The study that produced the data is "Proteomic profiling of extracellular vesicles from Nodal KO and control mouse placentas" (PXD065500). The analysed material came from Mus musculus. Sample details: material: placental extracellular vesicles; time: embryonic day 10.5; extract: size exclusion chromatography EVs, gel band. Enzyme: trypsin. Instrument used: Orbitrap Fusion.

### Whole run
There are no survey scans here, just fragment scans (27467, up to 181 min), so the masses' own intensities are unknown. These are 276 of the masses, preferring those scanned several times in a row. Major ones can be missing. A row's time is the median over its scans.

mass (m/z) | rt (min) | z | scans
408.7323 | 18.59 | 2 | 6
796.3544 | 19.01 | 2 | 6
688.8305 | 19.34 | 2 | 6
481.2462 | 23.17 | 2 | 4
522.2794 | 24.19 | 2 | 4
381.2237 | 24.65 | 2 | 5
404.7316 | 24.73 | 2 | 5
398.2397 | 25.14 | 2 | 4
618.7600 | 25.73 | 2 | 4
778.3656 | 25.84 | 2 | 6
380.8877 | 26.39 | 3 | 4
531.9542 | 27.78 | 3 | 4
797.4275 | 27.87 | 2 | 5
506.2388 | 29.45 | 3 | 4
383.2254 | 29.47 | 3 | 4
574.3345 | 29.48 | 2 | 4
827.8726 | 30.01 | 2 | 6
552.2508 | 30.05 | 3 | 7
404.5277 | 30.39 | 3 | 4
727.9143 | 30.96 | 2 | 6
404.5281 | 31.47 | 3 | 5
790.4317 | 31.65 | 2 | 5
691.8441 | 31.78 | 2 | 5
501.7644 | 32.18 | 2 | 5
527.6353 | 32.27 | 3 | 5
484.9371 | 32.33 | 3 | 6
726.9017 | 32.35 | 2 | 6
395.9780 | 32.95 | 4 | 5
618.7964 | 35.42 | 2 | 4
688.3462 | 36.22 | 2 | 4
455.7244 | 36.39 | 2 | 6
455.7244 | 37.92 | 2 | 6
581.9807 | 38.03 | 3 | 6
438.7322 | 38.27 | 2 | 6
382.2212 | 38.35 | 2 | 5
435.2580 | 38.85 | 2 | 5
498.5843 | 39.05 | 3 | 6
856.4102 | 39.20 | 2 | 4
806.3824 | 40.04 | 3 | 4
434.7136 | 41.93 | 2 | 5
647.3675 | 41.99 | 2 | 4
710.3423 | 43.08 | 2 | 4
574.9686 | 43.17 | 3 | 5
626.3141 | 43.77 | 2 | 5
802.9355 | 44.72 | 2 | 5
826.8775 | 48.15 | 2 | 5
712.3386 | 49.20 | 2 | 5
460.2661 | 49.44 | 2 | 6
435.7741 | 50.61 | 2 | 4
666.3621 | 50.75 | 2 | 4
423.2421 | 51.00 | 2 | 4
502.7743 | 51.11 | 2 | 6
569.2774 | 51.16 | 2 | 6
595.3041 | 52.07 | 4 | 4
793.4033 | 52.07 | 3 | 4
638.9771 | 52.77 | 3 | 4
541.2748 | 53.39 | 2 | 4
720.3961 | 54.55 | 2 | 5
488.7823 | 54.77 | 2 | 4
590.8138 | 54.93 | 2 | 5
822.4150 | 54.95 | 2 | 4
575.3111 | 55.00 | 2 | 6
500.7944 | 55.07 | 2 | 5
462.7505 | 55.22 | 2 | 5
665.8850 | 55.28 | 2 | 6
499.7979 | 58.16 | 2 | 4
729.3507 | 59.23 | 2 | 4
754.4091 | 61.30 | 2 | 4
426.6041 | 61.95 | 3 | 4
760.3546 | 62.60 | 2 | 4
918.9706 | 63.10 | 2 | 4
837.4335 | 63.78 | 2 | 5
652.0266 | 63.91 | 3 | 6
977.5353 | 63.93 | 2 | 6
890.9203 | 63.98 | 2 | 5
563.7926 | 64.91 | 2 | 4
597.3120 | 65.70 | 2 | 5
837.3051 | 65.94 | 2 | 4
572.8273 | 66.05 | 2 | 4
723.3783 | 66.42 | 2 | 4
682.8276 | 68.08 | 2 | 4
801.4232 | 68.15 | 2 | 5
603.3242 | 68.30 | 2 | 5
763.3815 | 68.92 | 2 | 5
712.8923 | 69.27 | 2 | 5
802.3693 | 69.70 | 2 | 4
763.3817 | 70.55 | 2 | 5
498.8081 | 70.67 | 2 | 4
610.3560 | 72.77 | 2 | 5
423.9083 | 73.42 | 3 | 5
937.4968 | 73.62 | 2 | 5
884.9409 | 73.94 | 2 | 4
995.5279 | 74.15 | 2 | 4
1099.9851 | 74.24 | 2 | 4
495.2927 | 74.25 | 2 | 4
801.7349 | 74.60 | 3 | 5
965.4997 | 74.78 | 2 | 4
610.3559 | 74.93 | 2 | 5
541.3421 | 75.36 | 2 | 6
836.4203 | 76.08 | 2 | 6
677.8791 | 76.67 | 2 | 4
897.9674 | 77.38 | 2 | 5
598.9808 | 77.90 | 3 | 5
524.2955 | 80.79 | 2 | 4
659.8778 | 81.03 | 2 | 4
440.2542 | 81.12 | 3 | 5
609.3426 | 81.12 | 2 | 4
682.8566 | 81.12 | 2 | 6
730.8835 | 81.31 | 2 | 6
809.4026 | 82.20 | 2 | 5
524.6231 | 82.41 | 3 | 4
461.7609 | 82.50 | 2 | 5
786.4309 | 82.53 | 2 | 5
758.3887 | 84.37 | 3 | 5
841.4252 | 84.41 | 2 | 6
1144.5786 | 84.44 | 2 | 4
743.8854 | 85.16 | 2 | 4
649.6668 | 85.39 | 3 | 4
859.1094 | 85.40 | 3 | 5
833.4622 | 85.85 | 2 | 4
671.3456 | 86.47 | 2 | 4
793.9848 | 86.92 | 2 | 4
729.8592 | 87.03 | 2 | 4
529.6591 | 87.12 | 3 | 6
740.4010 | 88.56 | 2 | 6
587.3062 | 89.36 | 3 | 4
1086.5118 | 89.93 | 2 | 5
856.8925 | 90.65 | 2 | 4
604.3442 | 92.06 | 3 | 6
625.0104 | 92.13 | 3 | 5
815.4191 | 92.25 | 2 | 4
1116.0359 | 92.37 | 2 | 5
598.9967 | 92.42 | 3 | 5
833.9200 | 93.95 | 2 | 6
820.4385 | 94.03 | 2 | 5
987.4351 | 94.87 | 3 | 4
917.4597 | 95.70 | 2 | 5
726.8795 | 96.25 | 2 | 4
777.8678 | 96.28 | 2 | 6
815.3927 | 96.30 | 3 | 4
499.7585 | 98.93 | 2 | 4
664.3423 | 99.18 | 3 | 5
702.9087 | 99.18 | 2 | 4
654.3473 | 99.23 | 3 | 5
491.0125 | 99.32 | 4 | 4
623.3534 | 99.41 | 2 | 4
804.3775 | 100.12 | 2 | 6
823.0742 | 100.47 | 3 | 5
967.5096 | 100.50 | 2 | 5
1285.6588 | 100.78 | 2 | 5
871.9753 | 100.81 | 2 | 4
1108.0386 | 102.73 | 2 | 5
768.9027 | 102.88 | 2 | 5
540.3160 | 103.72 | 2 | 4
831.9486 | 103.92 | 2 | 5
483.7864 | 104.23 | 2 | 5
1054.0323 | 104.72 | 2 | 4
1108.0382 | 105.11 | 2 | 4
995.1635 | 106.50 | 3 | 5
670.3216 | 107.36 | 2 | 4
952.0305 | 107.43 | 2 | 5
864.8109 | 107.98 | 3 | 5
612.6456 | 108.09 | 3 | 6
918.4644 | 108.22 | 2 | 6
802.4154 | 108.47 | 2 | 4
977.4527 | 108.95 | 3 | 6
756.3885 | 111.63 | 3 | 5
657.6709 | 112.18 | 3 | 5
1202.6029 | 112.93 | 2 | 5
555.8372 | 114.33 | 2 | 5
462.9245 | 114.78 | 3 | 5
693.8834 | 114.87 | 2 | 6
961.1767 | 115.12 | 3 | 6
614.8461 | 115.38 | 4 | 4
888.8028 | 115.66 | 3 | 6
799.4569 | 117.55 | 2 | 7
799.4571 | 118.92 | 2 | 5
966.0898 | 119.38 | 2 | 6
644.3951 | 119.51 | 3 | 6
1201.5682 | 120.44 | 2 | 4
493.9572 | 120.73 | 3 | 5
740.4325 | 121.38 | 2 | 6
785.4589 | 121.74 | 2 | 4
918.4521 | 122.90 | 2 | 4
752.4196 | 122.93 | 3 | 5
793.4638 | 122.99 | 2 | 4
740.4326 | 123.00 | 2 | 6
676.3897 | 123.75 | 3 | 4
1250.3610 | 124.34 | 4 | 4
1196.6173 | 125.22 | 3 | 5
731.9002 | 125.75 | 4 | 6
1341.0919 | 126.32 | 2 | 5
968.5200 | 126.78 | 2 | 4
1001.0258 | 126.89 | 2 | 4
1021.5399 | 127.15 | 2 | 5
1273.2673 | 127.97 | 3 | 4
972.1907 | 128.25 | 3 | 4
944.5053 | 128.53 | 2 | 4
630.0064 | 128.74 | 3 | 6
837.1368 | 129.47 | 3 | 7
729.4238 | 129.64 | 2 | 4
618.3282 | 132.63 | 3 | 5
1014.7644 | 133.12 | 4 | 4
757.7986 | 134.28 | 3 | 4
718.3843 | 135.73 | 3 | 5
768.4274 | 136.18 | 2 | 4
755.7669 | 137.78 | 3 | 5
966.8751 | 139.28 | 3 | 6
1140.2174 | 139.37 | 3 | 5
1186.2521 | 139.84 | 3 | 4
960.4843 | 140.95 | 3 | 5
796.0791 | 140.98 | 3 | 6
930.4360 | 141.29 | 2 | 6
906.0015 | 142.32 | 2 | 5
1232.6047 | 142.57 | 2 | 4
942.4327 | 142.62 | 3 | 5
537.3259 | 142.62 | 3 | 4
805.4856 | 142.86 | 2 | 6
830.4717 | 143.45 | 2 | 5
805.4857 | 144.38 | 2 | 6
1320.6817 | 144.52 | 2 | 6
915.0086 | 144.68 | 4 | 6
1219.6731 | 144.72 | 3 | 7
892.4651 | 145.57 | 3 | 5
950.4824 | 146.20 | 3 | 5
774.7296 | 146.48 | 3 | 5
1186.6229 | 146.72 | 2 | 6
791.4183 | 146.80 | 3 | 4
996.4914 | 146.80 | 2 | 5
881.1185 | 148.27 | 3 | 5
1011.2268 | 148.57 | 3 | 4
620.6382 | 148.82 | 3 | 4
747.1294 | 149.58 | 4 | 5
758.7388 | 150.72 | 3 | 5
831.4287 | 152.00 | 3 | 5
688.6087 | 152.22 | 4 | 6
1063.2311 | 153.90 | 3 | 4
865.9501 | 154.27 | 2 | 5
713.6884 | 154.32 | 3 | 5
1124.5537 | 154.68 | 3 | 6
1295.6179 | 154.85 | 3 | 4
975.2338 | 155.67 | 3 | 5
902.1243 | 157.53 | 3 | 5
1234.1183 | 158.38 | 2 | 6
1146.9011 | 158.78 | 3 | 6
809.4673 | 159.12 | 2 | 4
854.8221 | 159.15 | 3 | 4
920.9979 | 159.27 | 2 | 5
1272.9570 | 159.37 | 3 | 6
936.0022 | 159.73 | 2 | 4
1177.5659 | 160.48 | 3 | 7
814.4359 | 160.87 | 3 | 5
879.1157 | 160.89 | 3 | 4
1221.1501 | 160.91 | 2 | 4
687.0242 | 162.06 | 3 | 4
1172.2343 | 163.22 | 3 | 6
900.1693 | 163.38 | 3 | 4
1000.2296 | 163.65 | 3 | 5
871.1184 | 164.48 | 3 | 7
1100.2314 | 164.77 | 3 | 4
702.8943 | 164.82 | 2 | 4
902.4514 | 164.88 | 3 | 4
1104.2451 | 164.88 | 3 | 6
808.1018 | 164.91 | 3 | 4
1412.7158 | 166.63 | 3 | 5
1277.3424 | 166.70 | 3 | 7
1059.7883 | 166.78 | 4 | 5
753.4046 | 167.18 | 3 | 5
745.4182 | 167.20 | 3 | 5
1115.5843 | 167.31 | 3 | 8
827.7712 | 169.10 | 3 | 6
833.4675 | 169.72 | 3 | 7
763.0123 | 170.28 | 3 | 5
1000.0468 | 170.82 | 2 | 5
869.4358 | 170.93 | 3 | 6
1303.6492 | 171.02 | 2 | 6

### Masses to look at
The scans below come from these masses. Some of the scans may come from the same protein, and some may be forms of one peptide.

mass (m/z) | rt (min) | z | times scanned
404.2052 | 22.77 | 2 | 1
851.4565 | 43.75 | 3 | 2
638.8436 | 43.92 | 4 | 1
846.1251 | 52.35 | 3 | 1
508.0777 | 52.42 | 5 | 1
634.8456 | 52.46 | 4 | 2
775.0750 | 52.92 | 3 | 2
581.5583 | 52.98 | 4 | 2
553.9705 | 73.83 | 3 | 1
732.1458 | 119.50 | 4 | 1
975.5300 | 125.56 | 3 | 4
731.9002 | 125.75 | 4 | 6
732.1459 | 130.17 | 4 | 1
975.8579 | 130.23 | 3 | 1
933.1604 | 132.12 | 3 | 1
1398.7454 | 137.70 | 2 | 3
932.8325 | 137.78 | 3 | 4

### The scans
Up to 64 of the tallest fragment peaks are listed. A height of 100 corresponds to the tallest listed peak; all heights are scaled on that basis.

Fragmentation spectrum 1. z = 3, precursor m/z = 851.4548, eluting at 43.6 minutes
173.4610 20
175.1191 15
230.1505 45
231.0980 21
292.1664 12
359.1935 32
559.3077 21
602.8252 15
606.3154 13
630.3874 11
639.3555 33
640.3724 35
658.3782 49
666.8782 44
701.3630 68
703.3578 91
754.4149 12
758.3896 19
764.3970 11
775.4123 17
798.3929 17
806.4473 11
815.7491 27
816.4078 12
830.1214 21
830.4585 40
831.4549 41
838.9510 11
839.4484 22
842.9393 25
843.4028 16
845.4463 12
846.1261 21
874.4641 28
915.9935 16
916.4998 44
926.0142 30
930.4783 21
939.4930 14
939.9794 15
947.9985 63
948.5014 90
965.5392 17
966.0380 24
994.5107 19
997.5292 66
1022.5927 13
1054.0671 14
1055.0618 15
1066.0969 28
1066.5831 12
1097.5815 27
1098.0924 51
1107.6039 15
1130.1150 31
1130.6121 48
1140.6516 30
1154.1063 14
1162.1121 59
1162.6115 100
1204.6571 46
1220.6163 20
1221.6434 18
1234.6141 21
Peak labels:
175.12 y1
606.32 y5
703.36 y6
831.45 y7
994.51 y8
1107.60 y9
1204.66 y10
602.83 y10++
666.88 y11++
838.95 y14++
874.46 y15++
948.00 y16++
997.53 y17++
1054.07 y18++
1097.58 y19++
1162.11 y20++
230.15 b2
359.19 b3
559.31 b5
658.38 b6
1220.62 b11
1066.58 b19++
639.36 y6-CH4SO
1140.65 y10-CH4SO
915.99 y16-CH4SO++
939.49 y16-NH3++
1130.12 y20-CH4SO++
640.37 b6-H2O
916.50 b16-H2O++
965.54 b17-NH3++
630.39 a6
830.12 precursor-CH4SO+++
845.45 precursor-H2O+++
292.17 internal YK
830.46 precursor-CH4SO+++ M+1
939.98 y16-NH3++ M+1
948.50 y16++ M+1
966.04 b17-NH3++ M+1
1098.09 y19++ M+1
1130.61 y20-CH4SO++ M+1
1162.61 y20++ M+1
Proposed peptides:
#1 TKESLVFAQTDKPIYKPGQM[Oxidation]VR (99%)
From: Alpha-2-macroglobulin-P (A2m, Q6GQT1)

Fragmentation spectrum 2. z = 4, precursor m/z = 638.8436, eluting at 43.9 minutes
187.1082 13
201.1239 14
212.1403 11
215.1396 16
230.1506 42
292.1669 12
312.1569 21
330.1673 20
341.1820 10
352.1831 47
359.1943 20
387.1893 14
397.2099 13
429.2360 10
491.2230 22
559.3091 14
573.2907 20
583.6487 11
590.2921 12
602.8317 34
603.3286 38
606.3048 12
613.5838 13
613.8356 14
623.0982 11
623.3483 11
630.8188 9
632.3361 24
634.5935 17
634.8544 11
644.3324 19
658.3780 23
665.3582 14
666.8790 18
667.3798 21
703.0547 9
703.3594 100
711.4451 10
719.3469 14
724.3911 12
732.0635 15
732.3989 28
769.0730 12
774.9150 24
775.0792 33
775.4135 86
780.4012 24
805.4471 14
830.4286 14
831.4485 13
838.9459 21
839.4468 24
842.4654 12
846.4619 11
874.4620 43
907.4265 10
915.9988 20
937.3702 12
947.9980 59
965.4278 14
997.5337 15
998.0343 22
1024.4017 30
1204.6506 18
The same neutral mass as scan 1, in a different charge state and at about the same time. Shared peaks include scan 1's y7, y10, y10++, y11++, y14++, y15++, y16++ and y17++.
Peak labels:
606.30 y5
703.36 y6
352.18 y6++
831.45 y7
1204.65 y10
602.83 y10++
666.88 y11++
724.39 y12++
774.92 y13++
838.95 y14++
874.46 y15++
948.00 y16++
632.34 y16+++
997.53 y17++
665.36 y17+++
703.05 y18+++
732.06 y19+++
775.08 y20+++
613.58 y21++++
230.15 b2
359.19 b3
559.31 b5
658.38 b6
805.45 b7
830.43 y14-NH3++
842.47 y15-CH4SO++
916.00 y16-CH4SO++
212.14 b2-H2O
341.18 b3-H2O
634.59 precursor-NH3++++
201.12 internal SL
292.17 internal YK
312.16 internal ESL-H2O
330.17 internal ESL
429.24 internal ESLV
603.33 y10++ M+1
613.84 y21++++ M+1
634.85 precursor-NH3++++ M+1
667.38 y11++ M+1
732.40 y19+++ M+1
775.41 y20+++ M+1
839.45 y14++ M+1
998.03 y17++ M+1
Proposed peptides:
#1 TKESLVFAQTDKPIYKPGQM[Oxidation]VR (99%)
From: Alpha-2-macroglobulin-P (A2m, Q6GQT1)

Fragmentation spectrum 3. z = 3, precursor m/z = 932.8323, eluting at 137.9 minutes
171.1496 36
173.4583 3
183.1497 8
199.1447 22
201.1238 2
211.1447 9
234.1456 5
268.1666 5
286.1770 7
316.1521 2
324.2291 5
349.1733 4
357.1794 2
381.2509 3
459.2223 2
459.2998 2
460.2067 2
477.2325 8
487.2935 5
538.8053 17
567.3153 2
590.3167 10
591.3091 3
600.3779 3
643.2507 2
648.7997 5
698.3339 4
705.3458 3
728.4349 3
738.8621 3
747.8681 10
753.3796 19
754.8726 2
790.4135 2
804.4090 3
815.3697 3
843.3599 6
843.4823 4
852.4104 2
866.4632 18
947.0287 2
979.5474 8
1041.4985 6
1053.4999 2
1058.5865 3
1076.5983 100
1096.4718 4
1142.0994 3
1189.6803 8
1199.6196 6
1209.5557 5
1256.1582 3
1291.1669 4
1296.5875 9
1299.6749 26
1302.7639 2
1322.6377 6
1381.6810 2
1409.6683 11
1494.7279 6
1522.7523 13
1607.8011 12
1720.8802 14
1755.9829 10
Peak labels:
234.15 y2
349.17 y3
477.23 y4
590.32 y5
753.38 y6
866.46 y7
979.55 y8
1076.60 y9
538.81 y9++
1189.68 y10
1302.76 y11
1755.98 y15
947.03 y16++
1142.10 y19++
1199.62 y20++
1256.16 y21++
1299.67 y22++
199.14 b2
286.18 b3
1041.50 b9
1494.73 b13
747.87 b13++
1607.80 b14
804.41 b14++
1720.88 b15
459.22 y4-H2O
460.21 y4-NH3
1058.59 y9-H2O
1291.17 y22-NH3++
268.17 b3-H2O
381.25 b4-H2O
738.86 b13-H2O++
171.15 a2
183.15 internal PL-CO
201.12 internal SL
211.14 internal PL
316.15 internal SLD
324.23 internal LIP
357.18 internal LNE
487.29 internal PLLY
567.32 internal PLNEL
600.38 internal PLLYI
728.43 internal PLLYIQ
Proposed peptides:
#1 VVSLDENFHPLNELIPLLYIQDSK (99%)
From: Alpha-2-macroglobulin-P (A2m, Q6GQT1)

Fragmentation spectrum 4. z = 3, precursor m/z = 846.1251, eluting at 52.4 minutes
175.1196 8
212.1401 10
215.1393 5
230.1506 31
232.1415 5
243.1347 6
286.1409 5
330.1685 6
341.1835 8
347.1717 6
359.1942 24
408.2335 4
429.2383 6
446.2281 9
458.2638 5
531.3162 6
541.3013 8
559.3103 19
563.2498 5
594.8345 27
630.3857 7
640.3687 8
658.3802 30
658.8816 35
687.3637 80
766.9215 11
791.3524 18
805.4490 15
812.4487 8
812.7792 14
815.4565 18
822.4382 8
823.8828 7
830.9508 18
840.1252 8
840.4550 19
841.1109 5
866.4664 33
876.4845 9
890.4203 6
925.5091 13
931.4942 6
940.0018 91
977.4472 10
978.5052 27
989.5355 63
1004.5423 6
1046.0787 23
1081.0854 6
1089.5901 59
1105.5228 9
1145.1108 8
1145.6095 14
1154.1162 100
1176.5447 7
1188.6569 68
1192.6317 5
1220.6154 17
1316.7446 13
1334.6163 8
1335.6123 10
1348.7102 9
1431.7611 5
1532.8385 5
Relative to scan 1, the neutral mass is about 15.99 Da lighter. The peaks in common include that scan's b2, b3, b5, b6, b11 and y1. Shifted by that mass, divided by the ion's charge: that scan's y6 to 687.36, y7 to 815.46, y10 to 1188.66, y10++ to 594.83, y11++ to 658.88.
Peak labels:
175.12 y1
687.36 y6
815.46 y7
408.23 y7++
1188.66 y10
594.83 y10++
1316.74 y11
658.88 y11++
1532.84 y13
766.92 y13++
830.95 y14++
866.47 y15++
940.00 y16++
989.54 y17++
1046.08 y18++
1089.59 y19++
1154.12 y20++
812.45 y21+++
230.15 b2
359.19 b3
446.23 b4
559.31 b5
658.38 b6
805.45 b7
876.48 b8
1004.54 b9
1220.62 b11
1348.71 b12
925.51 b16++
822.44 y14-NH3++
931.49 y16-NH3++
1081.09 y19-NH3++
1145.11 y20-H2O++
1145.61 y20-NH3++
212.14 b2-H2O
341.18 b3-H2O
541.30 b5-H2O
640.37 b6-H2O
531.32 a5
630.39 a6
1192.63 a11
840.13 precursor-H2O+++
840.46 precursor-NH3+++
330.17 internal ESL
347.17 internal FAQ
429.24 internal ESLV
458.26 internal KESL
812.78 y21+++ M+1
Proposed peptides:
#1 TKESLVFAQTDKPIYKPGQMVR (99%)
From: Alpha-2-macroglobulin-P (A2m, Q6GQT1)

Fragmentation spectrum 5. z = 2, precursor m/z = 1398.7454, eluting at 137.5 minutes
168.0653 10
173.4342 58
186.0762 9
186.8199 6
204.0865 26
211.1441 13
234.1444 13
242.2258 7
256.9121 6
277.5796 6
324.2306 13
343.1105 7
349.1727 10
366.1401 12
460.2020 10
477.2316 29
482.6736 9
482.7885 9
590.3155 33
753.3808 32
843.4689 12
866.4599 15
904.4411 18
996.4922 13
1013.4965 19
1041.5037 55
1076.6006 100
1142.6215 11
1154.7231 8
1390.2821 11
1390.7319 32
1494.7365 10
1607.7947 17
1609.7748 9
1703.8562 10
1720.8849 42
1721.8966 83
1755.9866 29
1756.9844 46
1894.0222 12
Same neutral mass as scan 3, at another charge and at about the same time. The peaks in common include scan 3's y2, y3, y4, y5, y6, y7, y9 and y15.
Peak labels:
234.14 y2
349.17 y3
477.23 y4
590.32 y5
753.38 y6
866.46 y7
1076.60 y9
1755.99 y15
904.44 b8
1041.50 b9
1494.74 b13
1607.79 b14
1720.88 b15
460.20 y4-NH3
1703.86 b15-NH3
1013.50 a9
211.14 internal PL
324.23 internal LIP
1721.90 b15 M+1
1756.98 y15 M+1
Proposed peptides:
#1 VVSLDENFHPLNELIPLLYIQDSK (90%)
From: Alpha-2-macroglobulin-P (A2m, Q6GQT1)

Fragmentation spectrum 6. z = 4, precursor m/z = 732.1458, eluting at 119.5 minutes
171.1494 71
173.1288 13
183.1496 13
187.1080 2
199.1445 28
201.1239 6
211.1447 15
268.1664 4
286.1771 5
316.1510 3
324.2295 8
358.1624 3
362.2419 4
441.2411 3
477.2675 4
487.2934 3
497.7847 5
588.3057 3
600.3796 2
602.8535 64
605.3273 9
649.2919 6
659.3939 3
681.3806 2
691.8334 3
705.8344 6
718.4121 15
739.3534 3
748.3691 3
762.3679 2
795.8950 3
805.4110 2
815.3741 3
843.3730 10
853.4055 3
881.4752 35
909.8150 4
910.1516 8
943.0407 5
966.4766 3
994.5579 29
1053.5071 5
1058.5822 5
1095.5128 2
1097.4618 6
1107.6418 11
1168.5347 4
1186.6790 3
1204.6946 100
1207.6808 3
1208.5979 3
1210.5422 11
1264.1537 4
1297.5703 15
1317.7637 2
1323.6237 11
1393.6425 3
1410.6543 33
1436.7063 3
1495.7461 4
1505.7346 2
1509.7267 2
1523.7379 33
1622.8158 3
Relative to scan 3, the neutral mass is about 129.08 Da heavier. Recurring here: that scan's b2 and b3. Moved by the same mass, divided by the ion's charge: scan 3's y20++ to 1264.15 (y21++ here).
Peak labels:
362.24 y3
477.27 y4
605.33 y5
718.41 y6
881.48 y7
441.24 y7++
994.56 y8
497.78 y8++
1107.64 y9
1204.69 y10
602.85 y10++
659.39 y11++
943.04 y16++
1264.15 y21++
909.82 y23+++
199.14 b2
286.18 b3
588.31 y5-NH3
1186.68 y10-H2O
268.17 b3-H2O
795.90 b14-H2O++
171.15 a2
173.13 internal SL-CO
183.15 internal PL-CO
187.11 internal VS
201.12 internal SL
211.14 internal PL
316.15 internal SLD
324.23 internal LIP
358.16 internal LDE
487.29 internal PLLY
600.38 internal PLLYI
681.38 internal PLN[Deamidated]ELI
910.15 y23+++ M+1
Proposed peptides:
#1 VVSLDENFHPLN[Deamidated]ELIPLLYIQDSKK (85%)
#2 VVSLDEN[Deamidated]FHPLNELIPLLYIQDSKK (5%)
Too few site-determining ions to place the modification firmly.
From: Alpha-2-macroglobulin-P (A2m, Q6GQT1)

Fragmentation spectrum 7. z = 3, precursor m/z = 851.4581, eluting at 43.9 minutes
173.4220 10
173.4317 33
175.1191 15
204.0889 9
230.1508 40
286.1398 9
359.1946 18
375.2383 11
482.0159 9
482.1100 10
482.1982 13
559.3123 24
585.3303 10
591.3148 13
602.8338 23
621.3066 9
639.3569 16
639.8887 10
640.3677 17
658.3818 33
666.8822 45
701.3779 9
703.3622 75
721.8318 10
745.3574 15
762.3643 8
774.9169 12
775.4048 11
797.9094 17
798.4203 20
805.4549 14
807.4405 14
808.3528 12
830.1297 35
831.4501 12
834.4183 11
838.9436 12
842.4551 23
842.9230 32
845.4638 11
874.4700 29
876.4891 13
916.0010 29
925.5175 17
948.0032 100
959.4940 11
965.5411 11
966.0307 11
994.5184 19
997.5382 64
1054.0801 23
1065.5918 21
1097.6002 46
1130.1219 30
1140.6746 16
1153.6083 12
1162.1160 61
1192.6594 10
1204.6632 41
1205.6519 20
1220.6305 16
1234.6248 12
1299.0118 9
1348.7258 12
Same neutral mass as scan 2, at another charge and at about the same time. Recurring here: scan 2's y10, y10++, y11++, y13++, y14++, y15++, y16++ and y17++.
Peak labels:
175.12 y1
703.36 y6
831.45 y7
994.52 y8
1204.66 y10
602.83 y10++
666.88 y11++
774.92 y13++
838.94 y14++
874.47 y15++
948.00 y16++
997.54 y17++
1054.08 y18++
1097.60 y19++
1162.12 y20++
230.15 b2
359.19 b3
559.31 b5
658.38 b6
805.45 b7
876.49 b8
1220.63 b11
1348.73 b12
925.52 b16++
639.36 y6-CH4SO
1140.67 y10-CH4SO
916.00 y16-CH4SO++
1065.59 y19-CH4SO++
1130.12 y20-CH4SO++
1153.61 y20-NH3++
640.37 b6-H2O
965.54 b17-NH3++
830.13 precursor-CH4SO+++
845.46 precursor-H2O+++
966.03 b17-NH3++ M+1
1205.65 y10 M+1
Proposed peptides:
#1 TKESLVFAQTDKPIYKPGQM[Oxidation]VR (98%)
From: Alpha-2-macroglobulin-P (A2m, Q6GQT1)

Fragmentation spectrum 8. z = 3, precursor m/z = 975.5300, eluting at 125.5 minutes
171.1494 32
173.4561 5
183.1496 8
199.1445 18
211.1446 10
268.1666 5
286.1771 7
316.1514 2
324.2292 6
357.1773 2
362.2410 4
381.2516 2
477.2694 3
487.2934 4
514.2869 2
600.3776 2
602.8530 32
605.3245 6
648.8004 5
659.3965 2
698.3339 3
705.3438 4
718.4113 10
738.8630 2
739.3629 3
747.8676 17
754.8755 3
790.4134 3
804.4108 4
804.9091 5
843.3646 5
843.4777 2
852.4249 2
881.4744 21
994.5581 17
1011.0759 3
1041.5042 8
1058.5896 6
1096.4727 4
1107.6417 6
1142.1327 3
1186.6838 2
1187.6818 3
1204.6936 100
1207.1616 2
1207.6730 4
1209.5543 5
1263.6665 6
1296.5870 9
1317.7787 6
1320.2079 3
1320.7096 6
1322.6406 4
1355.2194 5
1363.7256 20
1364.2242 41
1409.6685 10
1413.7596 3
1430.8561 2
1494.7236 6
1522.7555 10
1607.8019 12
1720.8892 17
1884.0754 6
Against scan 6, the neutral mass is about 0.99 Da lighter. Shared peaks include that scan's y5, y6, y7, y8, y9, y10, y10++ and y11++. Shifted by that mass, divided by the ion's charge: scan 6's y21++ to 1263.67.
Peak labels:
362.24 y3
477.27 y4
605.32 y5
718.41 y6
881.47 y7
994.56 y8
1107.64 y9
1204.69 y10
602.85 y10++
1317.78 y11
659.40 y11++
1430.86 y12
1884.08 y16
1011.08 y17++
1263.67 y21++
1320.21 y22++
1363.73 y23++
199.14 b2
286.18 b3
514.29 b5
1041.50 b9
1494.72 b13
747.87 b13++
1607.80 b14
804.41 b14++
1720.89 b15
1186.68 y10-H2O
1187.68 y10-NH3
1355.22 y23-NH3++
268.17 b3-H2O
381.25 b4-H2O
739.36 b7-H2O
738.86 b13-H2O++
171.15 a2
183.15 internal PL-CO
211.14 internal PL
316.15 internal SLD
324.23 internal LIP
357.18 internal LNE
487.29 internal PLLY
600.38 internal PLLYI
804.91 b14++ M+1
1320.71 y22++ M+1
1364.22 y23++ M+1
Proposed peptides:
#1 VVSLDENFHPLNELIPLLYIQDSKK (99%)
From: Alpha-2-macroglobulin-P (A2m, Q6GQT1)

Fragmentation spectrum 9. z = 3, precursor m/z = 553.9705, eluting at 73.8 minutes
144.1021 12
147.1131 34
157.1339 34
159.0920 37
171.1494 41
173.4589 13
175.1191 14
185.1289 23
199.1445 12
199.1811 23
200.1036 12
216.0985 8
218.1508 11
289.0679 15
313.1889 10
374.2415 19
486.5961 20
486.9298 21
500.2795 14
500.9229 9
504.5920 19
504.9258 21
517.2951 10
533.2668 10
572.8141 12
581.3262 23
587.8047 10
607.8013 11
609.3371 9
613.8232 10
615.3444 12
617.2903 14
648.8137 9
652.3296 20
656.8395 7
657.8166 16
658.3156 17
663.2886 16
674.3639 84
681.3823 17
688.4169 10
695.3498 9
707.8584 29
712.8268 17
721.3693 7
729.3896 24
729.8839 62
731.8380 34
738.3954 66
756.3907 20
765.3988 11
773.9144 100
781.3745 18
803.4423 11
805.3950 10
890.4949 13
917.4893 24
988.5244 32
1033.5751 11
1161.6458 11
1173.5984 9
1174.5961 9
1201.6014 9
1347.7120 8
Peak labels:
147.11 y1
374.24 y4
1033.58 y9
517.30 y9++
1161.65 y10
581.33 y10++
1347.71 y11
674.36 y11++
738.40 y12++
773.91 y13++
185.13 b2
313.19 b3
572.81 y10-NH3++
729.39 y12-H2O++
729.88 y12-NH3++
765.40 y13-NH3++
157.13 a2
200.10 internal AQ
159.09 Imm-W
Proposed peptides:
#1 IAQWQNFRLEGGLK (99%)
From: Alpha-2-macroglobulin-P (A2m, Q6GQT1)

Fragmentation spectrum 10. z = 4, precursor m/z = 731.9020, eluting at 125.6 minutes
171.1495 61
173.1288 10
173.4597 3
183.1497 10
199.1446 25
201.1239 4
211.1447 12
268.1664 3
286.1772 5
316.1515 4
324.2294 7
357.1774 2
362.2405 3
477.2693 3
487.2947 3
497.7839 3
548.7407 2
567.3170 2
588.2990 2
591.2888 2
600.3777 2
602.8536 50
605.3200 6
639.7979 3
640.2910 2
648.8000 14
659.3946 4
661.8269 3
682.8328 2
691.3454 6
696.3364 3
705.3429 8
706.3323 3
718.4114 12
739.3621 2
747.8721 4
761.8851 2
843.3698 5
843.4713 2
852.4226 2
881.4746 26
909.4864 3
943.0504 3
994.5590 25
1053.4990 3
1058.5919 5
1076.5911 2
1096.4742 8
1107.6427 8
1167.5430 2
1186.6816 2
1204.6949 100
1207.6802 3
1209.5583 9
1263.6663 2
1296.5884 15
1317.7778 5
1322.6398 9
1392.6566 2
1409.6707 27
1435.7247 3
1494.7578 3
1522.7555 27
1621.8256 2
The same neutral mass as scan 8, in a different charge state and at about the same time. The peaks in common include that scan's y7, y8, y9, y10, y10++, y11, y11++ and y21++.
Peak labels:
362.24 y3
477.27 y4
718.41 y6
881.47 y7
994.56 y8
497.78 y8++
1107.64 y9
1204.69 y10
602.85 y10++
1317.78 y11
659.39 y11++
1263.67 y21++
199.14 b2
286.18 b3
747.87 b13++
909.49 b16++
588.30 y5-NH3
1186.68 y10-H2O
268.17 b3-H2O
739.36 b7-H2O
171.15 a2
173.13 internal SL-CO
183.15 internal PL-CO
201.12 internal SL
211.14 internal PL
316.15 internal SLD
324.23 internal LIP
357.18 internal LNE
487.29 internal PLLY
567.32 internal PLNEL
600.38 internal PLLYI
Proposed peptides:
#1 VVSLDENFHPLNELIPLLYIQDSKK (99%)
From: Alpha-2-macroglobulin-P (A2m, Q6GQT1)

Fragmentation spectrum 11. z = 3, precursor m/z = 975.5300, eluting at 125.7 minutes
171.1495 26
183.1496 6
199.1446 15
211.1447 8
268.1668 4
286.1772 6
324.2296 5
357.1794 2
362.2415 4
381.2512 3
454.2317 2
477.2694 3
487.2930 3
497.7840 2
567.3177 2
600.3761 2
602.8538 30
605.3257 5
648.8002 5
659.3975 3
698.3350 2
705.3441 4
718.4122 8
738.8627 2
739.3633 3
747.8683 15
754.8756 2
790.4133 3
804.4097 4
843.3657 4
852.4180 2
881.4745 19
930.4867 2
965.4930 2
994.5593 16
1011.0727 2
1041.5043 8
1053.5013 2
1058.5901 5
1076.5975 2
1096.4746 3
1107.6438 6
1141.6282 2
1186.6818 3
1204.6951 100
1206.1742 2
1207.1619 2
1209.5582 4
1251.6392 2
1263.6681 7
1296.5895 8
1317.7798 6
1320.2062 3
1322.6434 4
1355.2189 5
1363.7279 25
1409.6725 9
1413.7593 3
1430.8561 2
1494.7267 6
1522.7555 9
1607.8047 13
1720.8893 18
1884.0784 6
Same precursor as scan 8 and at about the same time. The peaks in common include scan 8's y11, y11++, y12, y16, y17++, y21++, y22++ and y23++.
Peak labels:
362.24 y3
477.27 y4
605.33 y5
718.41 y6
881.47 y7
994.56 y8
497.78 y8++
1107.64 y9
1204.70 y10
602.85 y10++
1317.78 y11
659.40 y11++
1430.86 y12
1884.08 y16
1011.07 y17++
1141.63 y19++
1263.67 y21++
1320.21 y22++
1363.73 y23++
199.14 b2
286.18 b3
1041.50 b9
1251.64 b11
1494.73 b13
747.87 b13++
1607.80 b14
804.41 b14++
1720.89 b15
1186.68 y10-H2O
1355.22 y23-NH3++
268.17 b3-H2O
381.25 b4-H2O
739.36 b7-H2O
738.86 b13-H2O++
171.15 a2
183.15 internal PL-CO
211.14 internal PL
324.23 internal LIP
357.18 internal LNE
454.23 internal PLNE
487.29 internal PLLY
567.32 internal PLNEL
600.38 internal PLLYI
Proposed peptides:
#1 VVSLDENFHPLNELIPLLYIQDSKK (99%)
From: Alpha-2-macroglobulin-P (A2m, Q6GQT1)

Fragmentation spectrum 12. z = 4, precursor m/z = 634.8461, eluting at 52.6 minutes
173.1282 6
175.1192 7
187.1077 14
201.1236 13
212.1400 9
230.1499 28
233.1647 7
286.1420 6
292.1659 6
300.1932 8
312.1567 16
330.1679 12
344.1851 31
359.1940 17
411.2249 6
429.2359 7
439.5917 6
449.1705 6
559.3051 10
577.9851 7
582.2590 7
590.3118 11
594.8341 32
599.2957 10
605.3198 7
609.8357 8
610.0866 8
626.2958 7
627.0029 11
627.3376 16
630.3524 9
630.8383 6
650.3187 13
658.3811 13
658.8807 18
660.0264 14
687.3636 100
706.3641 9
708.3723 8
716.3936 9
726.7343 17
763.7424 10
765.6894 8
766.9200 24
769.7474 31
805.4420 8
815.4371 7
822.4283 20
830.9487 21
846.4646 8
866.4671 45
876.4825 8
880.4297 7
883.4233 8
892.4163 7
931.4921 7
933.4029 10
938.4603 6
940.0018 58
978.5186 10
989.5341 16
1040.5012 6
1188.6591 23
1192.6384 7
The same neutral mass as scan 4, at another charge and at about the same time. Recurring here: that scan's y10, y10++, y11++, y13++, y14++, y15++, y16++ and y17++.
Peak labels:
175.12 y1
590.31 y5
687.36 y6
344.19 y6++
978.52 y8
1188.66 y10
594.83 y10++
658.88 y11++
439.59 y11+++
716.39 y12++
766.92 y13++
830.95 y14++
866.47 y15++
577.99 y15+++
940.00 y16++
627.00 y16+++
989.53 y17++
660.03 y17+++
726.73 y19+++
769.75 y20+++
230.15 b2
359.19 b3
559.31 b5
658.38 b6
805.44 b7
876.48 b8
822.43 y14-NH3++
931.49 y16-NH3++
212.14 b2-H2O
630.35 precursor-H2O++++
173.13 internal SL-CO
201.12 internal SL
292.17 internal YK
300.19 internal SLV
312.16 internal ESL-H2O
330.17 internal ESL
429.24 internal ESLV
627.34 y16+++ M+1
Proposed peptides:
#1 TKESLVFAQTDKPIYKPGQMVR (99%)
From: Alpha-2-macroglobulin-P (A2m, Q6GQT1)

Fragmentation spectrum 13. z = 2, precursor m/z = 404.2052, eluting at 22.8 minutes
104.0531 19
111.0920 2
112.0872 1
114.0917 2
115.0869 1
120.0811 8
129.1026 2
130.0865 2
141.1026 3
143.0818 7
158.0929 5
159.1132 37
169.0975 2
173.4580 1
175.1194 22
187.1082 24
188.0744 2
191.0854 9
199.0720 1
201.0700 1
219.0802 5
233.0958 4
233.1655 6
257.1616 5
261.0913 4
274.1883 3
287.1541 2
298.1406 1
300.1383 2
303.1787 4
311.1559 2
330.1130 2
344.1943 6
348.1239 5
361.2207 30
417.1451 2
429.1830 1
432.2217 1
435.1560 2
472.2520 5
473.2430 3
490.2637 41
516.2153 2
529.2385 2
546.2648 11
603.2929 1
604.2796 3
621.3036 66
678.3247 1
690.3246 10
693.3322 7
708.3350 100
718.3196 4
Peak labels:
175.12 y1
274.19 y2
361.22 y3
490.26 y4
621.30 y5
311.16 y5++
708.34 y6
187.11 b2
158.09 y1-NH3
257.16 y2-NH3
344.19 y3-NH3
472.25 y4-H2O
603.29 y5-H2O
604.28 y5-NH3
690.32 y6-H2O
169.10 b2-H2O
300.14 b3-H2O
429.18 b4-H2O
516.22 b5-H2O
159.11 a2
191.09 internal SM-CO
201.07 internal SM-H2O
219.08 internal SM
233.10 internal ME-CO
261.09 internal ME
330.11 internal SME-H2O
348.12 internal SME
435.16 internal SMES
104.05 Imm-M
112.09 Imm-R-NH3
Proposed peptides:
#1 VSMESVR (99%)
From: Alpha-2-macroglobulin-P (A2m, Q6GQT1)

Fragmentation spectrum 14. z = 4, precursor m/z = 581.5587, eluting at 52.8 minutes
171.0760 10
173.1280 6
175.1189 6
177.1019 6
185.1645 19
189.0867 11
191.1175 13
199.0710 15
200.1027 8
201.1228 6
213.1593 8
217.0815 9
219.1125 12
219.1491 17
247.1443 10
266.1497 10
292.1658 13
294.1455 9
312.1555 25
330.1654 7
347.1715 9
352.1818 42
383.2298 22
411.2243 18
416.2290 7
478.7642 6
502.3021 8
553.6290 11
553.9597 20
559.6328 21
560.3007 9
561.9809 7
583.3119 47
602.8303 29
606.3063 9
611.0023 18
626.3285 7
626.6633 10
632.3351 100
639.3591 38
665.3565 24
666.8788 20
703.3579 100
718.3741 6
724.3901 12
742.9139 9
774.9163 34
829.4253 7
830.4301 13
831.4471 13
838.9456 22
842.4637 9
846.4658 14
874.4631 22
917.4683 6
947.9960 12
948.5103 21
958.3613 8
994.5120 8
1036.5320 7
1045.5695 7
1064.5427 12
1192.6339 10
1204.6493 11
Compared with scan 1, the neutral mass is about 229.14 Da lighter. Shared peaks include scan 1's y7, y8, y10, y10++, y11++, y14++, y15++ and y16++. Shifted by that mass: that scan's b5 to 330.17 (b3 here).
Peak labels:
175.12 y1
606.31 y5
703.36 y6
352.18 y6++
831.45 y7
416.23 y7++
994.51 y8
1204.65 y10
602.83 y10++
666.88 y11++
724.39 y12++
774.92 y13++
838.95 y14++
559.63 y14+++
874.46 y15++
583.31 y15+++
948.00 y16++
632.34 y16+++
217.08 b2
330.17 b3
665.36 b12++
639.36 y6-CH4SO
742.91 y13-CH4SO++
830.43 y14-NH3++
842.46 y15-CH4SO++
1045.57 y18-NH3++
199.07 b2-H2O
312.16 b3-H2O
411.22 b4-H2O
189.09 a2
173.13 internal SL-CO
185.16 internal LV-CO
191.12 internal FA-CO
200.10 internal AQ
201.12 internal SL
213.16 internal LV
219.11 internal FA
219.15 internal VF-CO
247.14 internal VF
292.17 internal YK
347.17 internal FAQ
502.30 internal KPIY
948.51 y16++ M+1
Proposed peptides:
#1 ESLVFAQTDKPIYKPGQM[Oxidation]VR (99%)
From: Alpha-2-macroglobulin-P (A2m, Q6GQT1)

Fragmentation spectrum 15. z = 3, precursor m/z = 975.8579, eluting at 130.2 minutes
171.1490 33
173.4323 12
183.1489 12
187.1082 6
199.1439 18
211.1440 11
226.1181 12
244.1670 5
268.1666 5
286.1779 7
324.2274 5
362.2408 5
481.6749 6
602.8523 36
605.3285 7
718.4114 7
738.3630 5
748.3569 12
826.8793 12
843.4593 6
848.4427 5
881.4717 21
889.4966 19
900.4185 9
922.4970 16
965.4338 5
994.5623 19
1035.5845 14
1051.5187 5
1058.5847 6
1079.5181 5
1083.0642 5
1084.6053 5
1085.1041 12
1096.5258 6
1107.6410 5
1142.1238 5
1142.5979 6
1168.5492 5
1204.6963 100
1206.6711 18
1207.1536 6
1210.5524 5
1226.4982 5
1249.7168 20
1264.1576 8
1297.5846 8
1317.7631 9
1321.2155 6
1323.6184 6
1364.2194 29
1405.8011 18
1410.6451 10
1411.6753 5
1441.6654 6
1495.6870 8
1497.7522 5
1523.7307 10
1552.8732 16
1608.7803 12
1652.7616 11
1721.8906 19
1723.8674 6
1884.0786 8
Same neutral mass as scan 6, in a different charge state, but 11 min later. A modification may sit on another residue here, which would move the fragments between the two sites. Recurring here: scan 6's y5, y6, y7, y8, y9, y10, y10++ and y21++.
Peak labels:
362.24 y3
605.33 y5
718.41 y6
881.47 y7
994.56 y8
1107.64 y9
1204.70 y10
602.85 y10++
1317.76 y11
1884.08 y16
1084.61 y18++
1142.12 y19++
1264.16 y21++
1364.22 y23++
199.14 b2
286.18 b3
1495.69 b13
748.36 b13++
1608.78 b14
1721.89 b15
268.17 b3-H2O
171.15 a2
183.15 internal PL-CO
187.11 internal VS
211.14 internal PL
324.23 internal LIP
1085.10 y18++ M+1
Proposed peptides:
#1 VVSLDEN[Deamidated]FHPLNELIPLLYIQDSKK (85%)
#2 VVSLDENFHPLN[Deamidated]ELIPLLYIQDSKK (10%)
Too few site-determining ions to place the modification firmly.
From: Alpha-2-macroglobulin-P (A2m, Q6GQT1)

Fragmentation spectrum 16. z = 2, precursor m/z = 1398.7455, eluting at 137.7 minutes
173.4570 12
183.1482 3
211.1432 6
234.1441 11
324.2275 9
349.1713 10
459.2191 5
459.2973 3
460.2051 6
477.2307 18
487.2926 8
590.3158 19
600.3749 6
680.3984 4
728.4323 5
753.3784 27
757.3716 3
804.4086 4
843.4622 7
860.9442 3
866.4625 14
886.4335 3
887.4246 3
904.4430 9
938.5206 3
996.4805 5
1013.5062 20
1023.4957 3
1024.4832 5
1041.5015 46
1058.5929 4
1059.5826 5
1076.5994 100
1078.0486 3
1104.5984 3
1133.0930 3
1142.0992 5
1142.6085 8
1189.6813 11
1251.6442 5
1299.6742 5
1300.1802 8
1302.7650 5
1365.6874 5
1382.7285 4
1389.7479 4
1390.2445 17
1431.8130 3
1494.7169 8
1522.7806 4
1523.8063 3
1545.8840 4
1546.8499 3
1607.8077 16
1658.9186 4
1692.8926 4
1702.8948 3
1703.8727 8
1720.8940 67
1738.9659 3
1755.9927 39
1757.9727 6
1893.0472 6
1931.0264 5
Same precursor as scan 5 and at about the same time. Shared peaks include that scan's y2, y3, y4, y5, y6, y7, y9 and y15.
Peak labels:
234.14 y2
349.17 y3
477.23 y4
590.32 y5
753.38 y6
866.46 y7
1076.60 y9
1189.68 y10
1302.77 y11
1431.81 y12
1658.92 y14
1755.99 y15
1893.05 y16
1142.10 y19++
1299.67 y22++
757.37 b7
904.44 b8
1041.50 b9
1251.64 b11
1365.69 b12
1494.72 b13
1607.81 b14
804.41 b14++
1720.89 b15
860.94 b15++
1931.03 b17
459.22 y4-H2O
460.21 y4-NH3
1058.59 y9-H2O
1059.58 y9-NH3
1738.97 y15-NH3
938.52 y16-NH3++
1133.09 y19-H2O++
886.43 b8-H2O
887.42 b8-NH3
1023.50 b9-H2O
1024.48 b9-NH3
1702.89 b15-H2O
1703.87 b15-NH3
1013.51 a9
1692.89 a15
1389.75 precursor-H2O++
1390.24 precursor-NH3++
183.15 internal PL-CO
211.14 internal PL
324.23 internal LIP
487.29 internal PLLY
600.37 internal PLLYI
680.40 internal PLNELI
728.43 internal PLLYIQ
1142.61 y19++ M+1
1300.18 y22++ M+1
Proposed peptides:
#1 VVSLDENFHPLNELIPLLYIQDSK (99%)
From: Alpha-2-macroglobulin-P (A2m, Q6GQT1)

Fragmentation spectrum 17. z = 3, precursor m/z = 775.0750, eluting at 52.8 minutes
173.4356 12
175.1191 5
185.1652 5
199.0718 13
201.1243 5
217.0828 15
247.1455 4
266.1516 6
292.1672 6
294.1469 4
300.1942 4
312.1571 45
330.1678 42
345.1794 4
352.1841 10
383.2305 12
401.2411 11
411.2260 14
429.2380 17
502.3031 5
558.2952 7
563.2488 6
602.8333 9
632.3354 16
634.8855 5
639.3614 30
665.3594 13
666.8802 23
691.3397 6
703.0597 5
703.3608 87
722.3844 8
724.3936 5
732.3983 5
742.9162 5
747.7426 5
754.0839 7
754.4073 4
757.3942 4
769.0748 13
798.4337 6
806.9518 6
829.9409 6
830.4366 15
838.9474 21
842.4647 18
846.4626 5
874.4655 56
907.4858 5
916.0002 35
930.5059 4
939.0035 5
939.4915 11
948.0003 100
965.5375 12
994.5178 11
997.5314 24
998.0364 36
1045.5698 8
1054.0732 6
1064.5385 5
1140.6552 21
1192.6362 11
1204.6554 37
The same neutral mass as scan 14, at another charge and at about the same time. Recurring here: that scan's y8, y10, y10++, y11++, y12++, y14++, y15++ and y16++.
Peak labels:
175.12 y1
703.36 y6
352.18 y6++
994.52 y8
1204.66 y10
602.83 y10++
666.88 y11++
724.39 y12++
838.95 y14++
874.47 y15++
948.00 y16++
997.53 y17++
1054.07 y18++
703.06 y18+++
217.08 b2
330.17 b3
429.24 b4
665.36 b12++
639.36 y6-CH4SO
1140.66 y10-CH4SO
634.89 y11-CH4SO++
806.95 y14-CH4SO++
829.94 y14-H2O++
830.44 y14-NH3++
842.46 y15-CH4SO++
916.00 y16-CH4SO++
939.00 y16-H2O++
939.49 y16-NH3++
965.54 y17-CH4SO++
1045.57 y18-NH3++
199.07 b2-H2O
312.16 b3-H2O
411.23 b4-H2O
558.30 b5-H2O
757.39 b7-H2O
401.24 a4
769.07 precursor-H2O+++
201.12 internal SL
247.15 internal VF
292.17 internal YK
300.19 internal SLV
345.18 internal TDK
502.30 internal KPIY
998.04 y17++ M+1
Proposed peptides:
#1 ESLVFAQTDKPIYKPGQM[Oxidation]VR (98%)
From: Alpha-2-macroglobulin-P (A2m, Q6GQT1)

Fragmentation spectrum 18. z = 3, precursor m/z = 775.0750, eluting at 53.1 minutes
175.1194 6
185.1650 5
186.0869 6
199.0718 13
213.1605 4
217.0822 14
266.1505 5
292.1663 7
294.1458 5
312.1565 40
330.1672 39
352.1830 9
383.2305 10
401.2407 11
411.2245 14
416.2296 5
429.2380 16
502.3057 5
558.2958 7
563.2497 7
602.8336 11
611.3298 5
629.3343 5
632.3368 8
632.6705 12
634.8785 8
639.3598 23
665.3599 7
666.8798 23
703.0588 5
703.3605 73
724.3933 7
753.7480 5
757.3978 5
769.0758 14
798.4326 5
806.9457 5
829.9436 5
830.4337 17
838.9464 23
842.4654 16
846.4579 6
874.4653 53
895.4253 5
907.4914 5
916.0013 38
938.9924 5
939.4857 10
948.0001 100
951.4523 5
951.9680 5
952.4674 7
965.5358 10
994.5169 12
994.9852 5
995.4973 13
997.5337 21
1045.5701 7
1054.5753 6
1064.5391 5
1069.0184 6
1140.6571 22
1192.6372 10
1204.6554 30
Same precursor as scan 17 and at about the same time. Recurring here: scan 17's y10++, y11++, y12++, y14++, y15++, y16++, y17++ and y18+++.
Peak labels:
175.12 y1
703.36 y6
352.18 y6++
416.23 y7++
994.52 y8
1204.66 y10
602.83 y10++
666.88 y11++
724.39 y12++
838.95 y14++
874.47 y15++
948.00 y16++
997.53 y17++
703.06 y18+++
217.08 b2
330.17 b3
429.24 b4
665.36 b12++
639.36 y6-CH4SO
1140.66 y10-CH4SO
634.88 y11-CH4SO++
806.95 y14-CH4SO++
829.94 y14-H2O++
830.43 y14-NH3++
842.47 y15-CH4SO++
916.00 y16-CH4SO++
938.99 y16-H2O++
939.49 y16-NH3++
965.54 y17-CH4SO++
1045.57 y18-NH3++
199.07 b2-H2O
312.16 b3-H2O
411.22 b4-H2O
558.30 b5-H2O
629.33 b6-H2O
757.40 b7-H2O
401.24 a4
753.75 precursor-CH4SO+++
769.08 precursor-H2O+++
185.17 internal LV-CO
186.09 internal GQ
213.16 internal LV
292.17 internal YK
502.31 internal KPIY
Proposed peptides:
#1 ESLVFAQTDKPIYKPGQM[Oxidation]VR (98%)
From: Alpha-2-macroglobulin-P (A2m, Q6GQT1)

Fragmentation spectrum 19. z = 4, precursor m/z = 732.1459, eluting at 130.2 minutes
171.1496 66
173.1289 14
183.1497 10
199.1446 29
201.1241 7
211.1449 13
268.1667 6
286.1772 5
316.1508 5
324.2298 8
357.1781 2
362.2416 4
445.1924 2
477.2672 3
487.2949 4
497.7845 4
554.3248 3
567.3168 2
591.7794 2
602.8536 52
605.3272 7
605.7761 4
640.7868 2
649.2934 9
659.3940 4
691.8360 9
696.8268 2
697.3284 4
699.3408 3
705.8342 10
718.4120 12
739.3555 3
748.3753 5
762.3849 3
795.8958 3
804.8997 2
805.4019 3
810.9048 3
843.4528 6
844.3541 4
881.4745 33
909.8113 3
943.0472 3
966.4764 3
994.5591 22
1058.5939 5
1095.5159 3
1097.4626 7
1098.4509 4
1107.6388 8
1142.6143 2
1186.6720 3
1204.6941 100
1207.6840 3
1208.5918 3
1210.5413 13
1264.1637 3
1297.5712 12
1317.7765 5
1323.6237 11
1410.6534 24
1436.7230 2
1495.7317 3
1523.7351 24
Same precursor as scan 6, but 11 min later. Recurring here: scan 6's y8++, y9, y10, y10++, y11++, y16++, y21++ and y23+++.
Peak labels:
362.24 y3
477.27 y4
605.33 y5
718.41 y6
881.47 y7
994.56 y8
497.78 y8++
1107.64 y9
554.32 y9++
1204.69 y10
602.85 y10++
1317.78 y11
659.39 y11++
943.05 y16++
1264.16 y21++
909.81 y23+++
199.14 b2
286.18 b3
804.90 b14++
1186.67 y10-H2O
268.17 b3-H2O
739.36 b7-H2O
795.90 b14-H2O++
171.15 a2
173.13 internal SL-CO
183.15 internal PL-CO
201.12 internal SL
211.14 internal PL
316.15 internal SLD
324.23 internal LIP
357.18 internal IQD
445.19 internal SLDE
487.29 internal PLLY
805.40 b14++ M+1
Proposed peptides:
#1 VVSLDENFHPLN[Deamidated]ELIPLLYIQDSKK (75%)
#2 VVSLDEN[Deamidated]FHPLNELIPLLYIQDSKK (15%)
Too few site-determining ions to place the modification firmly.
From: Alpha-2-macroglobulin-P (A2m, Q6GQT1)

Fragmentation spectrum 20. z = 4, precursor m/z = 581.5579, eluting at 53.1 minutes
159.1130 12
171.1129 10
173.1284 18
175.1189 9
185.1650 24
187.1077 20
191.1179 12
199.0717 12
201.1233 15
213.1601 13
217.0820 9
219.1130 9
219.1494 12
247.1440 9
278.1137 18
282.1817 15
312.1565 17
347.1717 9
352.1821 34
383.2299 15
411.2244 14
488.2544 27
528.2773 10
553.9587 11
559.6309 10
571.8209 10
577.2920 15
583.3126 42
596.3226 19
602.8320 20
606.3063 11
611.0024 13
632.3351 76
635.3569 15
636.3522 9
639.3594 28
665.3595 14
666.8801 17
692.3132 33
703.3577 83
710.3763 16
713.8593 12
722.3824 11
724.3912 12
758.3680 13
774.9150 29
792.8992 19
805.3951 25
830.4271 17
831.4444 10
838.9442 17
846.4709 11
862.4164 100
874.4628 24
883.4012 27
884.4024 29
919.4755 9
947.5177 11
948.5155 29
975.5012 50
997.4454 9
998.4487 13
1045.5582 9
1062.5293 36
The same neutral mass as scan 17, in a different charge state and at about the same time. Shared peaks include that scan's y1, y6, y6++, y10++, y11++, y12++, y14++ and y15++.
Peak labels:
175.12 y1
606.31 y5
703.36 y6
352.18 y6++
831.44 y7
602.83 y10++
666.88 y11++
724.39 y12++
774.92 y13++
838.94 y14++
559.63 y14+++
874.46 y15++
583.31 y15+++
632.34 y16+++
217.08 b2
665.36 b12++
639.36 y6-CH4SO
830.43 y14-NH3++
1045.56 y18-NH3++
199.07 b2-H2O
312.16 b3-H2O
411.22 b4-H2O
758.37 b7-NH3
347.17 internal FAQ
Proposed peptides:
#1 ESLVFAQTDKPIYKPGQM[Oxidation]VR (99%)
From: Alpha-2-macroglobulin-P (A2m, Q6GQT1)

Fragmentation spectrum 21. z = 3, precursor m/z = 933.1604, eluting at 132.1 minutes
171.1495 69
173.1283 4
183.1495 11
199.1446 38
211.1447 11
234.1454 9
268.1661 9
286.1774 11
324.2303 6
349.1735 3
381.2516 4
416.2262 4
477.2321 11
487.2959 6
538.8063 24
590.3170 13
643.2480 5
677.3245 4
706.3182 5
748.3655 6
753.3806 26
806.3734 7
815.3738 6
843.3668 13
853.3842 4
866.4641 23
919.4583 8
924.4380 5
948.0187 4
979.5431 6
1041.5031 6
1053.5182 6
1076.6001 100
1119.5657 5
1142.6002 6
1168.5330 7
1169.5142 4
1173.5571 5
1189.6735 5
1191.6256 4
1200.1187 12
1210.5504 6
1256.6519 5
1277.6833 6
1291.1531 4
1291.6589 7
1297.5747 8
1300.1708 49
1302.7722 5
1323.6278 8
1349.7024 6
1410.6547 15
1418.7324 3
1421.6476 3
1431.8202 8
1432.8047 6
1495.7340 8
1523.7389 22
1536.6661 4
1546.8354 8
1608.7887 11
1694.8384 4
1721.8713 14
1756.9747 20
Against scan 16, this peptide measures about 0.98 Da heavier. The peaks in common include that scan's y4, y5, y6, y7, y9, y10, y11 and y12. Shifted by that mass, divided by the ion's charge: scan 16's b14 to 1608.79, b15 to 1721.87, y15 to 1756.97, y19++ to 1142.60, y22++ to 1300.17.
Peak labels:
234.15 y2
349.17 y3
477.23 y4
590.32 y5
753.38 y6
866.46 y7
979.54 y8
1076.60 y9
538.81 y9++
1189.67 y10
1302.77 y11
1431.82 y12
1546.84 y13
1756.97 y15
1142.60 y19++
1200.12 y20++
1256.65 y21++
1300.17 y22++
1349.70 y23++
199.14 b2
286.18 b3
1041.50 b9
748.37 b13++
1608.79 b14
1721.87 b15
1291.15 y22-H2O++
1291.66 y22-NH3++
268.17 b3-H2O
381.25 b4-H2O
171.15 a2
183.15 internal PL-CO
211.14 internal PL
324.23 internal LIP
487.30 internal PLLY
1432.80 y12 M+1
Proposed peptides:
#1 VVSLDENFHPLN[Deamidated]ELIPLLYIQDSK (95%)
From: Alpha-2-macroglobulin-P (A2m, Q6GQT1)

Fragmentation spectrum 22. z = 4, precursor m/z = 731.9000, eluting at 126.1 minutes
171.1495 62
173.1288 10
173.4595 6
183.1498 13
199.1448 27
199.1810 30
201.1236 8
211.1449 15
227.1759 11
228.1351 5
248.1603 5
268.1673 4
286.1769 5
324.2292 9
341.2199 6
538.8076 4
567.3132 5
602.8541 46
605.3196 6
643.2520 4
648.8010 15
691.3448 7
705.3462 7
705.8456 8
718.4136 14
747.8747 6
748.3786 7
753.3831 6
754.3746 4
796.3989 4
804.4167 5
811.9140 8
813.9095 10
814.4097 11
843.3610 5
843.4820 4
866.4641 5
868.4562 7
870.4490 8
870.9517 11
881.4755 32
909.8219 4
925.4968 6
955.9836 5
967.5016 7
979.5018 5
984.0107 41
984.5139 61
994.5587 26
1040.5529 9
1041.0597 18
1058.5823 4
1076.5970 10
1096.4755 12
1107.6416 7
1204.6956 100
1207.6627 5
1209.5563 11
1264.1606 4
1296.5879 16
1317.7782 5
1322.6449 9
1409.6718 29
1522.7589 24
The same neutral mass as scan 8, in a different charge state. The peaks in common include scan 8's y5, y6, y7, y8, y9, y10, y10++ and y11.
Peak labels:
605.32 y5
718.41 y6
881.48 y7
994.56 y8
1107.64 y9
1204.70 y10
602.85 y10++
1317.78 y11
199.14 b2
286.18 b3
747.87 b13++
804.42 b14++
268.17 b3-H2O
171.15 a2
324.23 internal LIP
567.31 internal PLNEL
748.38 b13++ M+1
Proposed peptides:
#1 VVSLDENFHPLNELIPLLYIQDSKK (90%)
From: Alpha-2-macroglobulin-P (A2m, Q6GQT1)

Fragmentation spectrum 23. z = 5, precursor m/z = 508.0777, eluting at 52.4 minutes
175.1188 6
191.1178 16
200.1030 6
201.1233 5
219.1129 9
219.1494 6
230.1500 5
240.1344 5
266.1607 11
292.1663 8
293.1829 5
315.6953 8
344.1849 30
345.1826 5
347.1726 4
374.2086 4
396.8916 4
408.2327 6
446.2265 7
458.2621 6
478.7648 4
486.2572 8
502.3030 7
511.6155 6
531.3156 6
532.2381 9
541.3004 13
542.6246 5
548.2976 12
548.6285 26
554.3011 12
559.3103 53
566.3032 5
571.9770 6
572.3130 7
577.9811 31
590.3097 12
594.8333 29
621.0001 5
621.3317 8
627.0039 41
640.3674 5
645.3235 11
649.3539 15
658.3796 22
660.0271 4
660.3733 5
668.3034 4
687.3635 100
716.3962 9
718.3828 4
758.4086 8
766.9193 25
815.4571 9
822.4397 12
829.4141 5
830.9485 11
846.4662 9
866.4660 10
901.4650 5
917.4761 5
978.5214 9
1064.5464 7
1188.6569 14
Same neutral mass as scan 4, at another charge and at about the same time. Shared peaks include scan 4's y6, y7, y7++, y10, y10++, y13++, y14++ and y15++.
Peak labels:
175.12 y1
590.31 y5
687.36 y6
344.18 y6++
815.46 y7
408.23 y7++
978.52 y8
1188.66 y10
594.83 y10++
396.89 y10+++
716.40 y12++
766.92 y13++
511.62 y13+++
830.95 y14++
554.30 y14+++
866.47 y15++
577.98 y15+++
627.00 y16+++
660.03 y17+++
230.15 b2
446.23 b4
559.31 b5
658.38 b6
758.41 y13-NH3++
822.44 y14-NH3++
541.30 b5-H2O
640.37 b6-H2O
531.32 a5
191.12 internal FA-CO
200.10 internal AQ
201.12 internal SL
219.11 internal FA
292.17 internal YK
345.18 internal KES
347.17 internal FAQ
374.21 internal PIY
458.26 internal KESL
502.30 internal KPIY
Proposed peptides:
#1 TKESLVFAQTDKPIYKPGQMVR (99%)
From: Alpha-2-macroglobulin-P (A2m, Q6GQT1)

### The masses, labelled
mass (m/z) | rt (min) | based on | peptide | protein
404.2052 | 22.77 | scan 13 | VSMESVR | A2m
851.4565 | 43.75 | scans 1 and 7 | TKESLVFAQTDKPIYKPGQM[Oxidation]VR | A2m
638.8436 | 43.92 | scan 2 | TKESLVFAQTDKPIYKPGQM[Oxidation]VR | A2m
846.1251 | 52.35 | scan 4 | TKESLVFAQTDKPIYKPGQMVR | A2m
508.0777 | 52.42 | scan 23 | TKESLVFAQTDKPIYKPGQMVR | A2m
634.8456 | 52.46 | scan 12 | TKESLVFAQTDKPIYKPGQMVR | A2m
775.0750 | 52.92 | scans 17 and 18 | ESLVFAQTDKPIYKPGQM[Oxidation]VR | A2m
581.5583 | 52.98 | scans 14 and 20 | ESLVFAQTDKPIYKPGQM[Oxidation]VR | A2m
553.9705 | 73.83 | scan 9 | IAQWQNFRLEGGLK | A2m
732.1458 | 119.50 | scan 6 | VVSLDENFHPLN[Deamidated]ELIPLLYIQDSKK (site uncertain) | A2m
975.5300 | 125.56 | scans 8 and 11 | VVSLDENFHPLNELIPLLYIQDSKK | A2m
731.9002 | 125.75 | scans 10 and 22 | VVSLDENFHPLNELIPLLYIQDSKK | A2m
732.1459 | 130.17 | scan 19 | VVSLDENFHPLN[Deamidated]ELIPLLYIQDSKK (site uncertain) | A2m
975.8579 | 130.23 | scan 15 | VVSLDEN[Deamidated]FHPLNELIPLLYIQDSKK (site uncertain) | A2m
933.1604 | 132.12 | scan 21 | VVSLDENFHPLN[Deamidated]ELIPLLYIQDSK | A2m
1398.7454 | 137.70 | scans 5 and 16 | VVSLDENFHPLNELIPLLYIQDSK | A2m
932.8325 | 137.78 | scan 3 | VVSLDENFHPLNELIPLLYIQDSK | A2m

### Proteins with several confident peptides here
- Scans 1, 2, 3, 4, 5, 6, 7, 8, 9, 10, 11, 12, 13, 14, 15, 16, 17, 18, 19, 20, 21, 22 and 23: 6 peptides of Alpha-2-macroglobulin-P (A2m, Q6GQT1). These scans cover residues 69-75, 130-151, 154-178 and 181-194 of its 1474 residues.